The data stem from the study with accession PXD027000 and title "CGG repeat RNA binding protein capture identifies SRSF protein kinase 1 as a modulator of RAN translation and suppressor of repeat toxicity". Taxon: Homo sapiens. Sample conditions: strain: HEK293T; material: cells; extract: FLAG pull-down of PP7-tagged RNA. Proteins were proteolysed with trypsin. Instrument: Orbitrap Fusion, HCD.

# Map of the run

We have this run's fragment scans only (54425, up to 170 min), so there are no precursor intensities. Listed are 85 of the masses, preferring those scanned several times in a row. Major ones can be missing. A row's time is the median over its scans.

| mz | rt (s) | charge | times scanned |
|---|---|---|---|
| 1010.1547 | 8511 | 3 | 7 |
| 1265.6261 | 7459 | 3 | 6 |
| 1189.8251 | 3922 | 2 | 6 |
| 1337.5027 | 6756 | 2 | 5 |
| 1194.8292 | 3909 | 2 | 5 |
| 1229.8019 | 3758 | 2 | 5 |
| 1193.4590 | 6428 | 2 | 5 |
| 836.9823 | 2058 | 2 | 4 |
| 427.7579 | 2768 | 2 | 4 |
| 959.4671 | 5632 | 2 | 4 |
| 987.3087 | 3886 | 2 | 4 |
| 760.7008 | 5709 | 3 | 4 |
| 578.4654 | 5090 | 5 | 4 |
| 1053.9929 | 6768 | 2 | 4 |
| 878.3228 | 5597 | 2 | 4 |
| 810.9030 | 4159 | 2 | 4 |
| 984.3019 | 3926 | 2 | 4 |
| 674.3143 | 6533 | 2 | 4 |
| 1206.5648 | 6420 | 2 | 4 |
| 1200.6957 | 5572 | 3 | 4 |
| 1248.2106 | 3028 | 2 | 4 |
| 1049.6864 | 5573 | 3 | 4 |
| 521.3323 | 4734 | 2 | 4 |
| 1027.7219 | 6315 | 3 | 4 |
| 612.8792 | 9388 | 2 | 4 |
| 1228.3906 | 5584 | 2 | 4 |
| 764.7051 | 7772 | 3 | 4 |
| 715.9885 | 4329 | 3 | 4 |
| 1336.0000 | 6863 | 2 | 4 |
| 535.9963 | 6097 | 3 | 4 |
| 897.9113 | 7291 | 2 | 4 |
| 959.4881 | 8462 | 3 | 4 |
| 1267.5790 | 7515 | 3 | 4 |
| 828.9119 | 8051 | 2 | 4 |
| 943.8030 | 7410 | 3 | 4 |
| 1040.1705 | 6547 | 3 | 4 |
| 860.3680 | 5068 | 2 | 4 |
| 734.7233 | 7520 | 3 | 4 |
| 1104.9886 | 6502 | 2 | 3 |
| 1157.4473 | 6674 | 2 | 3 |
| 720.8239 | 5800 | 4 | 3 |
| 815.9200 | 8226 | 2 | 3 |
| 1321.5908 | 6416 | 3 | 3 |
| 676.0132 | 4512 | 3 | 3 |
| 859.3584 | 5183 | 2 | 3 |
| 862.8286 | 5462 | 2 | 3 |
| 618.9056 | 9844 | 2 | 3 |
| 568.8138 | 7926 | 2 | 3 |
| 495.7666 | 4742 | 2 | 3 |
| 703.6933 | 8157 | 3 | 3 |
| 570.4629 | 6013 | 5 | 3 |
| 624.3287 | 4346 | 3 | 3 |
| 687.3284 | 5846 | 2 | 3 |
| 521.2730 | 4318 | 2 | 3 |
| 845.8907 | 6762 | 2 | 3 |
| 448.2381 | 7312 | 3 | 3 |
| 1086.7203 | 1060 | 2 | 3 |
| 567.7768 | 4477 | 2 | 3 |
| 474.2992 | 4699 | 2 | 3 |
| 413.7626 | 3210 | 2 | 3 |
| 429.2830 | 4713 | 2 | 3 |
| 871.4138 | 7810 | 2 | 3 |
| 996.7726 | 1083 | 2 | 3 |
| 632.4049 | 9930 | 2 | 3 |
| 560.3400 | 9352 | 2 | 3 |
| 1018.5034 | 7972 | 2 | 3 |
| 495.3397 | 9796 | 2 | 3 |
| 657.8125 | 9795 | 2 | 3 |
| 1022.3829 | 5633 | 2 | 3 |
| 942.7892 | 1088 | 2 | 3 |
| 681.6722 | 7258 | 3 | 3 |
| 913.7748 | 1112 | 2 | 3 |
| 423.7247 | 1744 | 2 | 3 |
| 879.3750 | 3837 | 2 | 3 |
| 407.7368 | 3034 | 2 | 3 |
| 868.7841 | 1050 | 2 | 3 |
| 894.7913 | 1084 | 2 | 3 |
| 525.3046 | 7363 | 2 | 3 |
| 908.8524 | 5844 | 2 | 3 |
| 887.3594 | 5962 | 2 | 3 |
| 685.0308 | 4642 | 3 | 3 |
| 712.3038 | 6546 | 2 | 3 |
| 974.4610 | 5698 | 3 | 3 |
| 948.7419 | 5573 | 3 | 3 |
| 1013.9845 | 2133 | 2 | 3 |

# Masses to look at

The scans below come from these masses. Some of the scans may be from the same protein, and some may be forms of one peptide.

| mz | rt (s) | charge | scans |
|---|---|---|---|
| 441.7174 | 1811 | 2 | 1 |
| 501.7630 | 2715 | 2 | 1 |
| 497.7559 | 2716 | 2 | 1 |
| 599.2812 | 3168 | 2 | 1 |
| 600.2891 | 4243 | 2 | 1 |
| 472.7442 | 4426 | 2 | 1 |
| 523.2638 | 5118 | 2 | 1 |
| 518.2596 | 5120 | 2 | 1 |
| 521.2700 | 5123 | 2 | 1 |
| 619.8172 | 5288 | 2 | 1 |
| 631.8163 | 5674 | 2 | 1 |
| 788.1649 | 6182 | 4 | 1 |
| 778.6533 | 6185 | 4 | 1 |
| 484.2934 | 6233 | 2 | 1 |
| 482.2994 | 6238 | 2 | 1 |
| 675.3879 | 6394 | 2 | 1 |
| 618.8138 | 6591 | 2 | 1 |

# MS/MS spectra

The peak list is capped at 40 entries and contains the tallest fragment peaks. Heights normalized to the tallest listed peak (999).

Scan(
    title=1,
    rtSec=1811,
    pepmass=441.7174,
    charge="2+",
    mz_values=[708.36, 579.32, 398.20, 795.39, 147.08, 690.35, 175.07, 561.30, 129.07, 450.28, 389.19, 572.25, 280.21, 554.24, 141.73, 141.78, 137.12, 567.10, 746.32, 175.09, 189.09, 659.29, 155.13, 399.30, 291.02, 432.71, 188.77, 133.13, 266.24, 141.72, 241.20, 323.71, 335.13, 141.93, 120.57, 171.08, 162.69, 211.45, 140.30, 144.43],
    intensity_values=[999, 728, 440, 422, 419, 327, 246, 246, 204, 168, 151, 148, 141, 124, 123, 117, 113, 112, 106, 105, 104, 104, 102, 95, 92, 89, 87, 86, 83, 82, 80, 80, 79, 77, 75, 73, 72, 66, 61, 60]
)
Suggested sequence: SSEER[Label:13C(6)15N(4)]EK[Label:13C(6)15N(2)] (confidence 99%)
Peak labels: y(5) (708.36) | y(4) (579.32) | y(6)^2 (398.20) | y(6) (795.39) | a(2) (147.08) | y(5)-18 (690.35) | b(2) (175.07) | y(3) (450.28) | y(6)-18^2 (389.19) | internal EER[Label:13C(6)15N(4)]E (554.24) | y(1)-18 (137.12) | y(1) (155.13)

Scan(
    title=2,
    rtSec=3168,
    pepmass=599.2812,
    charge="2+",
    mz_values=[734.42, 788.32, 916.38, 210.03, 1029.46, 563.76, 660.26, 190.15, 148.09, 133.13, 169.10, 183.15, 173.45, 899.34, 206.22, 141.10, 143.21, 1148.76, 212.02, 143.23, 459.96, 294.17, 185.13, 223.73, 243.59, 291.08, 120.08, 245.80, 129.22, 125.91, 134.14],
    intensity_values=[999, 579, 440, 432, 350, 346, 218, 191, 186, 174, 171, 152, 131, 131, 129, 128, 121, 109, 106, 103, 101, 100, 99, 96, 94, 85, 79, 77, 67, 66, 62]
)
Suggested sequence: APLQQC[Carbamidomethyl]AEDR[Label:13C(6)15N(4)] (confidence 99%)
Peak labels: y(6) (788.32) | y(7) (916.38) | y(8) (1029.46) | y(9)^2 (563.76) | y(5) (660.26) | b(2) (169.10) | y(7)-17 (899.34) | a(2) (141.10) | y(1) (185.13)

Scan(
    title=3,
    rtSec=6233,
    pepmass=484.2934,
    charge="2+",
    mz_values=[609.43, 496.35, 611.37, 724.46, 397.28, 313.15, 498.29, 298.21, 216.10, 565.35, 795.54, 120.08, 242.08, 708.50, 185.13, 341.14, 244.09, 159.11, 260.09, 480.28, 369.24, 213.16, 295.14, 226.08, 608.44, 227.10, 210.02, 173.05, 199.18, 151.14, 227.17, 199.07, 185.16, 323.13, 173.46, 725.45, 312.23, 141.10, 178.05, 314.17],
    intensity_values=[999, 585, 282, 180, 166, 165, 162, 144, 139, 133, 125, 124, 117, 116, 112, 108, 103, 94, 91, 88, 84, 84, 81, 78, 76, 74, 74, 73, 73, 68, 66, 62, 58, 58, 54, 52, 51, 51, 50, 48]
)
Suggested sequence: GDSVIVVLR[Label:13C(6)15N(4)] (confidence 99%)
Peak labels: y(5) (609.43) | y(4) (496.35) | y(3) (397.28) | y(2) (298.21) | b(3)-18 (242.08) | y(6) (708.50) | y(1) (185.13) | b(4)-18 (341.14) | b(3) (260.09) | internal VI (213.16) | b(2) (173.05) | internal VI-28 (185.16) | internal VIV (312.23)

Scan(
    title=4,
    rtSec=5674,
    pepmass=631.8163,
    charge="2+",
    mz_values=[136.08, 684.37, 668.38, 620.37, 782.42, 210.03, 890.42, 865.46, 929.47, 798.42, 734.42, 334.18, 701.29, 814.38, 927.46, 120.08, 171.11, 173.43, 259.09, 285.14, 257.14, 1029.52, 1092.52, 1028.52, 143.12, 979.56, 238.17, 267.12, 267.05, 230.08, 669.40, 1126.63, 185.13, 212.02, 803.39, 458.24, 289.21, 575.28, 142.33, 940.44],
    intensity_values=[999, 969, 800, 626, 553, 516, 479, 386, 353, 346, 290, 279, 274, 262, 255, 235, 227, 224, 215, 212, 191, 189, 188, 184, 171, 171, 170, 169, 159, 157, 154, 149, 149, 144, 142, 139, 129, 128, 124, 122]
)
Suggested sequence: VAYM[Oxidation]NPIAMAR[Label:13C(6)15N(4)] (confidence 90%)
Peak labels: imm(Y) (136.08) | y(6) (668.38) | y(7) (782.42) | y(8)-64 (865.46) | y(8) (929.47) | b(3) (334.18) | b(2) (171.11) | y(9)-64 isotope (1029.52) | y(9) (1092.52) | y(9)-64 (1028.52) | a(2) (143.12) | y(1) (185.13) | y(4) (458.24)

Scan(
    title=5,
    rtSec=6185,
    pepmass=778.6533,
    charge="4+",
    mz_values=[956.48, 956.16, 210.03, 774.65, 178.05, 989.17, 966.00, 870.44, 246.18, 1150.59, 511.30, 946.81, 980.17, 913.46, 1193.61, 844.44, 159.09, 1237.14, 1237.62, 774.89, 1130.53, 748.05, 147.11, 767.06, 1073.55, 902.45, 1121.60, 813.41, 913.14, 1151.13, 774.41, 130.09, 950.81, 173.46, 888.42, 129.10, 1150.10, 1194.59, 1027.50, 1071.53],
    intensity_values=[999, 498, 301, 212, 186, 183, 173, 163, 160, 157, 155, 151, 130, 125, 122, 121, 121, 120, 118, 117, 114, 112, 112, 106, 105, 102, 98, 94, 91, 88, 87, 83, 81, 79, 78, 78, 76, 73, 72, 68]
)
Suggested sequence: SRGPIQSSGPTIQDYLNRPRPTWEEVK (confidence 90%)
Peak labels: b(25)^3 isotope (956.48) | b(25)^3 (956.16) | b(26)^3 (989.17) | y(15)^2 (966.00) | b(9) (870.44) | y(2) (246.18) | y(19)^2 isotope (1150.59) | b(5) (511.30) | y(20)^2 (1193.61) | y(13)^2 (844.44) | imm(W) (159.09) | y(21)^2 (1237.14) | y(18)^3 (748.05) | y(1) (147.11) | y(19)^3 (767.06) | y(18)^2 (1121.60) | b(8) (813.41) | b(24)^3 (913.14) | b(21)^3 (774.41) | y(1)-17 (130.09) | y(1)-18 (129.10) | y(19)^2 (1150.10)

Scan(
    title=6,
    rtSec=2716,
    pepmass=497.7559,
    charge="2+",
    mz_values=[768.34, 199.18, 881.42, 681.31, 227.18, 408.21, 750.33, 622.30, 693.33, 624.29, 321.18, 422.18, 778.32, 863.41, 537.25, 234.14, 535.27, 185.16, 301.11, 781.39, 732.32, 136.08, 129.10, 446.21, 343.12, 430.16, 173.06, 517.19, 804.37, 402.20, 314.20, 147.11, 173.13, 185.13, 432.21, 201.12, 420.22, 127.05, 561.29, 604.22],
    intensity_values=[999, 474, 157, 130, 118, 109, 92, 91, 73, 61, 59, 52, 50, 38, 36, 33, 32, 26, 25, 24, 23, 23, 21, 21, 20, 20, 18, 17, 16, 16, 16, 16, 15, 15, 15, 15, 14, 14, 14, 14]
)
Suggested sequence: LLSGSESSSK (confidence 99%)
Peak labels: y(8) (768.34) | a(2) (199.18) | y(9) (881.42) | y(7) (681.31) | b(2) (227.18) | y(4) (408.21) | y(8)-18 (750.33) | y(6) (624.29) | y(3) (321.18) | y(9)-18 (863.41) | y(5) (537.25) | y(2) (234.14) | y(1)-18 (129.10) | b(3) (314.20) | y(1) (147.11) | internal LS-28 (173.13) | y(9)-18^2 (432.21) | internal LS (201.12)

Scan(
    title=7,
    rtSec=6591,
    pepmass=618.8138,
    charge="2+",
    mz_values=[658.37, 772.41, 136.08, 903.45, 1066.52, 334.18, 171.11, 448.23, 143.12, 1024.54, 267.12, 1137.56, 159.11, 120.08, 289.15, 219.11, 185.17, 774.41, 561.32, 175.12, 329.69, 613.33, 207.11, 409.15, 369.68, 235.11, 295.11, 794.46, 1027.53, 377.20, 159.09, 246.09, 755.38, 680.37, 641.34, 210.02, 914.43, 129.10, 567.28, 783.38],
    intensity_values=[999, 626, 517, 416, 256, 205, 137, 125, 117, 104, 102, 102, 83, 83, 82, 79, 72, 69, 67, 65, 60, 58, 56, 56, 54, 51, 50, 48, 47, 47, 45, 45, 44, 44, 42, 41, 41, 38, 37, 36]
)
Against scan 4, the neutral mass is about 26.00 Da lighter. Recurring here: that scan's b(2) and b(3). Shifted by that mass: scan 4's y(8) to 903.45, y(9) to 1066.52.
Suggested sequence: VAYMNPIAMAR (confidence 99%)
Peak labels: y(6) (658.37) | y(7) (772.41) | imm(Y) (136.08) | y(8) (903.45) | y(9) (1066.52) | b(3) (334.18) | b(2) (171.11) | y(4) (448.23) | a(2) (143.12) | internal YM-28 (267.12) | y(10) (1137.56) | y(5) (561.32) | y(1) (175.12) | y(6)^2 (329.69) | internal AY-28 (207.11) | internal YMN (409.15) | internal AY (235.11) | internal YM (295.11) | y(3) (377.20) | internal MN (246.09) | y(7)-17 (755.38) | y(6)-17 (641.34)

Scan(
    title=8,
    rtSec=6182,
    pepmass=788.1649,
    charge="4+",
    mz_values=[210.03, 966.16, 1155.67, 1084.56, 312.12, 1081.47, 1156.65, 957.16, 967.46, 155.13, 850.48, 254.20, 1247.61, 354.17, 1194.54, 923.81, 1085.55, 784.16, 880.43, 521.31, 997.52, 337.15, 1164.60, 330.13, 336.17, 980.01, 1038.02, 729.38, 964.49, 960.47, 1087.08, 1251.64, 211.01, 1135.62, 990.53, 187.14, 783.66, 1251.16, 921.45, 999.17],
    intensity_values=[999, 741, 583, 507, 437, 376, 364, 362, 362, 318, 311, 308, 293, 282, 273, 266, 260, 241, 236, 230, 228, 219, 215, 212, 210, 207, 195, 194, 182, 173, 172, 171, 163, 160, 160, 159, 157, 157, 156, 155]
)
Suggested sequence: SR[Label:13C(6)15N(4)]GPIQSSGPTIQDYLNR[Label:13C(6)15N(4)]PR[Label:13C(6)15N(4)]PTWEEVK[Label:13C(6)15N(2)] (confidence 55%)
Peak labels: b(25)^3 (966.16) | y(1) (155.13) | y(2) (254.20) | b(5) (521.31) | y(15)^2 (980.01) | b(10)-17 (960.47) | y(17)^2 (1087.08) | y(18)^2 (1135.62) | precursor-18^4 (783.66) | y(21)^2 (1251.16) | b(26)^3 (999.17)

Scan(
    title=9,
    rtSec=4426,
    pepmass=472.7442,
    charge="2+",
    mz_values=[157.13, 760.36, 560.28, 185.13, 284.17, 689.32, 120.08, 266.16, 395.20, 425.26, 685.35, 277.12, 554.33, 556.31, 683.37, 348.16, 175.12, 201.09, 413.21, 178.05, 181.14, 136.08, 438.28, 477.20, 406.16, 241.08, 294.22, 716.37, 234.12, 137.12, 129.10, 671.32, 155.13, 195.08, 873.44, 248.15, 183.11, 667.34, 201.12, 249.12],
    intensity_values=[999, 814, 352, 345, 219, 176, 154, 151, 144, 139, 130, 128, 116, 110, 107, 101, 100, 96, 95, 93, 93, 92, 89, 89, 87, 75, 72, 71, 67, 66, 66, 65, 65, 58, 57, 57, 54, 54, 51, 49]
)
Suggested sequence: ALAEFEEK[Label:13C(6)15N(2)] (confidence 99%)
Peak labels: a(2) (157.13) | y(6) (760.36) | y(4) (560.28) | b(2) (185.13) | y(2) (284.17) | y(5) (689.32) | imm(F) (120.08) | y(2)-18 (266.16) | y(3)-18 (395.20) | internal EF (277.12) | internal AEF (348.16) | internal AE (201.09) | y(3) (413.21) | internal AEFE (477.20) | internal EFE (406.16) | y(1)-18 (137.12) | y(1) (155.13) | y(7) (873.44) | internal EF-28 (249.12)

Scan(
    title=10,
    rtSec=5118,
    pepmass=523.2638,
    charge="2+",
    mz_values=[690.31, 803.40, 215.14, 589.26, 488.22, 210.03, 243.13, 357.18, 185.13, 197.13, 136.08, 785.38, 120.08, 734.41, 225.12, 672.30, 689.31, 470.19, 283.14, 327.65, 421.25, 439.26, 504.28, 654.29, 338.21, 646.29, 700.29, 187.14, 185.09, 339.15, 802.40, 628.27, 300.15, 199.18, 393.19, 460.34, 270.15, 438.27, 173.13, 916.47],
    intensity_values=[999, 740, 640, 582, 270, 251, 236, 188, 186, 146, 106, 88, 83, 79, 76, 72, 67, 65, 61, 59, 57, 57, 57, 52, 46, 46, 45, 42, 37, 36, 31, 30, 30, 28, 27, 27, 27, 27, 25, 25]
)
Suggested sequence: ELLTTMGDR[Label:13C(6)15N(4)] (confidence 99%)
Peak labels: y(6) (690.31) | y(7) (803.40) | a(2) (215.14) | y(5) (589.26) | y(4) (488.22) | b(2) (243.13) | y(3) (357.18) | y(1) (185.13) | y(7)-18 (785.38) | b(2)-18 (225.12) | y(6)-18 (672.30) | b(4)-18 (439.26) | b(3)-18 (338.21) | y(2) (300.15) | y(7)-18^2 (393.19) | y(8) (916.47)

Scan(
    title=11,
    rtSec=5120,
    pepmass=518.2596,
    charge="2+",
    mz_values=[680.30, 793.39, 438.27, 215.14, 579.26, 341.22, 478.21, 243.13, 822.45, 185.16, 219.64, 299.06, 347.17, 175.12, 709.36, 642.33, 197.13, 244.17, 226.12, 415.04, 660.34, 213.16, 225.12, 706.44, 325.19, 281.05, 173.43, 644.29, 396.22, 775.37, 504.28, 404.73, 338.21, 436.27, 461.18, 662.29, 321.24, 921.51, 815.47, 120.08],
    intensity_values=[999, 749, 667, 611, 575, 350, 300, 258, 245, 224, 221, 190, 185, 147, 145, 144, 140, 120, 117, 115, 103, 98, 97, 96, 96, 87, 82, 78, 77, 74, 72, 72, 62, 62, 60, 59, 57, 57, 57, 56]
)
Compared with scan 10, the neutral mass is about 10.01 Da lighter. Recurring here: scan 10's b(2). Shifted by that mass: that scan's y(1) to 175.12, y(3) to 347.17, y(4) to 478.21, y(5) to 579.26, y(6) to 680.30.
Suggested sequence: ELLTTMGDR (confidence 99%)
Peak labels: y(6) (680.30) | y(7) (793.39) | a(2) (215.14) | y(5) (579.26) | y(4) (478.21) | b(2) (243.13) | y(3) (347.17) | y(1) (175.12) | b(2)-18 (225.12) | y(7)-18 (775.37) | b(3)-18 (338.21) | y(4)-17 (461.18) | y(6)-18 (662.29)

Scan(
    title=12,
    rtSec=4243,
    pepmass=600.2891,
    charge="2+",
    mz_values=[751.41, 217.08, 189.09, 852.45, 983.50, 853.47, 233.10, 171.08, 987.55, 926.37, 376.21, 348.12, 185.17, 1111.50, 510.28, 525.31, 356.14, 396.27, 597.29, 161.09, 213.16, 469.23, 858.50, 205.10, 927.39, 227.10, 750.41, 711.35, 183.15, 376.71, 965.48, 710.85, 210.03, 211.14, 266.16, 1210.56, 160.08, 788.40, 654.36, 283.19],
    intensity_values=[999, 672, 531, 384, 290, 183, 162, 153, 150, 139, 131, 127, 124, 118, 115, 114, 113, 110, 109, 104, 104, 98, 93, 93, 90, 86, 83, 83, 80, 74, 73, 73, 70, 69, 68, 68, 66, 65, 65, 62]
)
Suggested sequence: SEMTPEELQK[Label:13C(6)15N(2)] (confidence 99%)
Peak labels: y(6) (751.41) | b(2) (217.08) | a(2) (189.09) | y(7) (852.45) | y(8) (983.50) | internal MT (233.10) | y(6)^2 (376.21) | b(3) (348.12) | y(4) (525.31) | internal PEE (356.14) | y(3) (396.27) | internal PEELQ (597.29) | internal PEEL (469.23) | internal MT-28 (205.10) | internal PE (227.10) | y(8)-18 (965.48) | y(2)-17 (266.16) | y(5) (654.36) | y(2) (283.19)

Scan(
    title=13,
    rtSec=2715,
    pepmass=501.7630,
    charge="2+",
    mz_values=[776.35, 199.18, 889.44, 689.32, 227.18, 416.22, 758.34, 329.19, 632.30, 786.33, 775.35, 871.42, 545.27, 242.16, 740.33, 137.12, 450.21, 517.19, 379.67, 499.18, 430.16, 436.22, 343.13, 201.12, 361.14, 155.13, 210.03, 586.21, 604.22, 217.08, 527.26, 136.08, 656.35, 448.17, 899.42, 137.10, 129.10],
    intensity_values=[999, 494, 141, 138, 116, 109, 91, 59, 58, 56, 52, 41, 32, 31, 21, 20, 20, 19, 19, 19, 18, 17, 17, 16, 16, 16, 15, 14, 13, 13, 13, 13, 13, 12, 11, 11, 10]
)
Compared with scan 6, this peptide measures about 8.01 Da heavier. Shared peaks include scan 6's b(2). Shifted by that mass: scan 6's y(1) to 155.13, y(2) to 242.16, y(3) to 329.19, y(4) to 416.22, y(5) to 545.27.
Suggested sequence: LLSGSESSSK[Label:13C(6)15N(2)] (confidence 99%)
Peak labels: y(8) (776.35) | a(2) (199.18) | y(9) (889.44) | y(7) (689.32) | b(2) (227.18) | y(4) (416.22) | y(8)-18 (758.34) | y(3) (329.19) | y(6) (632.30) | y(9)-18 (871.42) | y(5) (545.27) | y(2) (242.16) | y(1)-18 (137.12) | y(8)-18^2 (379.67) | y(9)-18^2 (436.22) | internal LS (201.12) | internal SGSE (361.14) | y(1) (155.13) | internal SE (217.08) | y(5)-18 (527.26)

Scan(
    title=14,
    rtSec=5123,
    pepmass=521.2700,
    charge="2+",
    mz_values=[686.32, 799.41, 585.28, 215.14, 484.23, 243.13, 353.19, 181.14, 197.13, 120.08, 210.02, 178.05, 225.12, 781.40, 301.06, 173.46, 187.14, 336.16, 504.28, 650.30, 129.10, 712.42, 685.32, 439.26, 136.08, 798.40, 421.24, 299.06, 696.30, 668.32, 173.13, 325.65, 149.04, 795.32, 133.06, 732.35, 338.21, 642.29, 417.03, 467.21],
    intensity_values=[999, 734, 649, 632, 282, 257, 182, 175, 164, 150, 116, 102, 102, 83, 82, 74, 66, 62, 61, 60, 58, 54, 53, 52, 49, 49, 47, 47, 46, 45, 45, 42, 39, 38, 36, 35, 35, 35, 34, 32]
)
Against scan 11, the neutral mass is about 6.02 Da heavier. The peaks in common include that scan's b(2). Shifted by that mass: scan 11's y(1) to 181.14, y(3) to 353.19, y(4) to 484.23, y(5) to 585.28, y(6) to 686.32.
Suggested sequence: ELLTTMGDR[Label:13C(6)] (confidence 99%)
Peak labels: y(6) (686.32) | y(7) (799.41) | y(5) (585.28) | a(2) (215.14) | y(4) (484.23) | b(2) (243.13) | y(3) (353.19) | y(1) (181.14) | b(2)-18 (225.12) | y(7)-18 (781.40) | y(3)-17 (336.16) | b(4)-18 (439.26) | y(6)-18 (668.32) | b(3)-18 (338.21) | y(4)-17 (467.21)

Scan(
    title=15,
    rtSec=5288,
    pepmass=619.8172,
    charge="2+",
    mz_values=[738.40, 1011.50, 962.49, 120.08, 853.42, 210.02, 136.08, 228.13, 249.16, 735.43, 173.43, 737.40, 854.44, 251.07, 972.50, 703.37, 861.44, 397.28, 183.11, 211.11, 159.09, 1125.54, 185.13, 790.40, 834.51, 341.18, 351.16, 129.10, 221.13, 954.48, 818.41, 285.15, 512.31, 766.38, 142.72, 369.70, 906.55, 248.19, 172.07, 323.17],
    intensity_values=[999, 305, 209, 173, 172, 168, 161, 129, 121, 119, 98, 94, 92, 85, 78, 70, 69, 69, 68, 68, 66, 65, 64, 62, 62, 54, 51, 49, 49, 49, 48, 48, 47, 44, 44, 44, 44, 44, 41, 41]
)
Suggested sequence: LNGTDPEDVIR[Label:13C(6)15N(4)] (confidence 99%)
Peak labels: y(6) (738.40) | y(9) (1011.50) | y(7) (853.42) | b(2) (228.13) | y(3) (397.28) | b(2)-17 (211.11) | y(10) (1125.54) | y(1) (185.13) | y(8) (954.48) | b(3) (285.15) | y(4) (512.31) | y(6)^2 (369.70) | internal NG (172.07)

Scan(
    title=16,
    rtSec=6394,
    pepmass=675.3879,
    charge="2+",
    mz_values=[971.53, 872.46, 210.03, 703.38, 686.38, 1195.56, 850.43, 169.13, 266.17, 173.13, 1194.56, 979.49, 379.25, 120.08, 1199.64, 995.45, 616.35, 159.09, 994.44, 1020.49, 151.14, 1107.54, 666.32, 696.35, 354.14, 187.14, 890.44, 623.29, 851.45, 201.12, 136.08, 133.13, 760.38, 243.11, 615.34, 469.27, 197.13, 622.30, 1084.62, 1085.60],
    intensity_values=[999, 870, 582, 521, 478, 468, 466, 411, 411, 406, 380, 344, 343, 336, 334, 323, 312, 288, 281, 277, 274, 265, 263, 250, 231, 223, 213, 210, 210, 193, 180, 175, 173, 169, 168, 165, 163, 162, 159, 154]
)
Suggested sequence: none found

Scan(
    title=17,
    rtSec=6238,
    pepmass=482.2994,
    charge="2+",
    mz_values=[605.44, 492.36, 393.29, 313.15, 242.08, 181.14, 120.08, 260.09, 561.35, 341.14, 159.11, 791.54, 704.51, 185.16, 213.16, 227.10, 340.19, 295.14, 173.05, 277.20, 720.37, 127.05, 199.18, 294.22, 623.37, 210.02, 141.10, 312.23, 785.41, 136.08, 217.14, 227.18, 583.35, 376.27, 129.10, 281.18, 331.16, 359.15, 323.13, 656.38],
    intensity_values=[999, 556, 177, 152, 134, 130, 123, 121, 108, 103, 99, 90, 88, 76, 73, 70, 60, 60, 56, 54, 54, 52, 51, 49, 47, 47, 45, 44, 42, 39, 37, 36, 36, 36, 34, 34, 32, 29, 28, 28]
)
Compared with scan 3, the neutral mass is about 3.99 Da lighter. The peaks in common include scan 3's b(2) and b(3). Moved by the same mass: scan 3's y(1) to 181.14, y(2) to 294.22, y(3) to 393.29, y(4) to 492.36, y(5) to 605.44.
Suggested sequence: GDSVIVVLR[Label:13C(6)] (confidence 99%)
Peak labels: y(5) (605.44) | y(4) (492.36) | y(3) (393.29) | b(3)-18 (242.08) | y(1) (181.14) | b(3) (260.09) | b(4)-18 (341.14) | y(7) (791.54) | y(6) (704.51) | internal VI-28 (185.16) | internal VI (213.16) | b(2) (173.05) | y(2)-17 (277.20) | y(2) (294.22) | internal VIV (312.23) | y(3)-17 (376.27) | a(4) (331.16) | b(4) (359.15)

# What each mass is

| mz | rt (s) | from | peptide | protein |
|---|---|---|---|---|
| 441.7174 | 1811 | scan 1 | SSEER[Label:13C(6)15N(4)]EK[Label:13C(6)15N(2)] | FAM133B |
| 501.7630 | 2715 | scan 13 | LLSGSESSSK[Label:13C(6)15N(2)] | FAM133B |
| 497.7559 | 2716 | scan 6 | LLSGSESSSK | FAM133B |
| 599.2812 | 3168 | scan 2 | APLQQC[Carbamidomethyl]AEDR[Label:13C(6)15N(4)] | NCAPH |
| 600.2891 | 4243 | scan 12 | SEMTPEELQK[Label:13C(6)15N(2)] | SNRPD2 |
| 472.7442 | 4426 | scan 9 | ALAEFEEK[Label:13C(6)15N(2)] | FAM133B (or a close relative) |
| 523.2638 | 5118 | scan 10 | ELLTTMGDR[Label:13C(6)15N(4)] | MYL12A (or a close relative) |
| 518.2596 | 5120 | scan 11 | ELLTTMGDR | MYL12A (or a close relative) |
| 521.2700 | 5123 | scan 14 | ELLTTMGDR[Label:13C(6)] | MYL12A (or a close relative) |
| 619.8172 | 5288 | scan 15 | LNGTDPEDVIR[Label:13C(6)15N(4)] | MYL12A (or a close relative) |
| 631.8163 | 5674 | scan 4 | VAYM[Oxidation]NPIAMAR[Label:13C(6)15N(4)] | FAM133B (or a close relative) |
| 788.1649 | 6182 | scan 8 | SR[Label:13C(6)15N(4)]GPIQSSGPTIQDYLNR[Label:13C(6)15N(4)]PR[Label:13C(6)15N(4)]PTWEEVK[Label:13C(6)15N(2)] (uncertain) | FAM133B, if the peptide is right |
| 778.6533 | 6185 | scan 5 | SRGPIQSSGPTIQDYLNRPRPTWEEVK | FAM133B |
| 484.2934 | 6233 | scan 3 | GDSVIVVLR[Label:13C(6)15N(4)] | SNRPD2 |
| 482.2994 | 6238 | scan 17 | GDSVIVVLR[Label:13C(6)] | SNRPD2 |
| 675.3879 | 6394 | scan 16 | unlabelled | - |
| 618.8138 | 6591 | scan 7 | VAYMNPIAMAR | FAM133B (or a close relative) |

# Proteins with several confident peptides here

- Scans 1, 4, 5, 6, 7, 9 and 13: 5 peptides of Protein FAM133B (FAM133B, Q5BKY9). These scans cover residues 8-45, 57-64, 80-89 and 211-217 of its 247 residues. 2 of the peptides could also come from a close relative. Scan 8 may belong here too.
- Scans 3, 12 and 17: 2 peptides of Small nuclear ribonucleoprotein Sm D2 (SNRPD2, P62316). These scans cover residues 9-18 and 103-111 of its 118 residues.
- Scans 10, 11, 14 and 15: 2 peptides of Myosin regulatory light chain 12A (MYL12A, P19105). These scans cover residues 93-103 and 124-132 of its 171 residues. Each could also come from a close relative.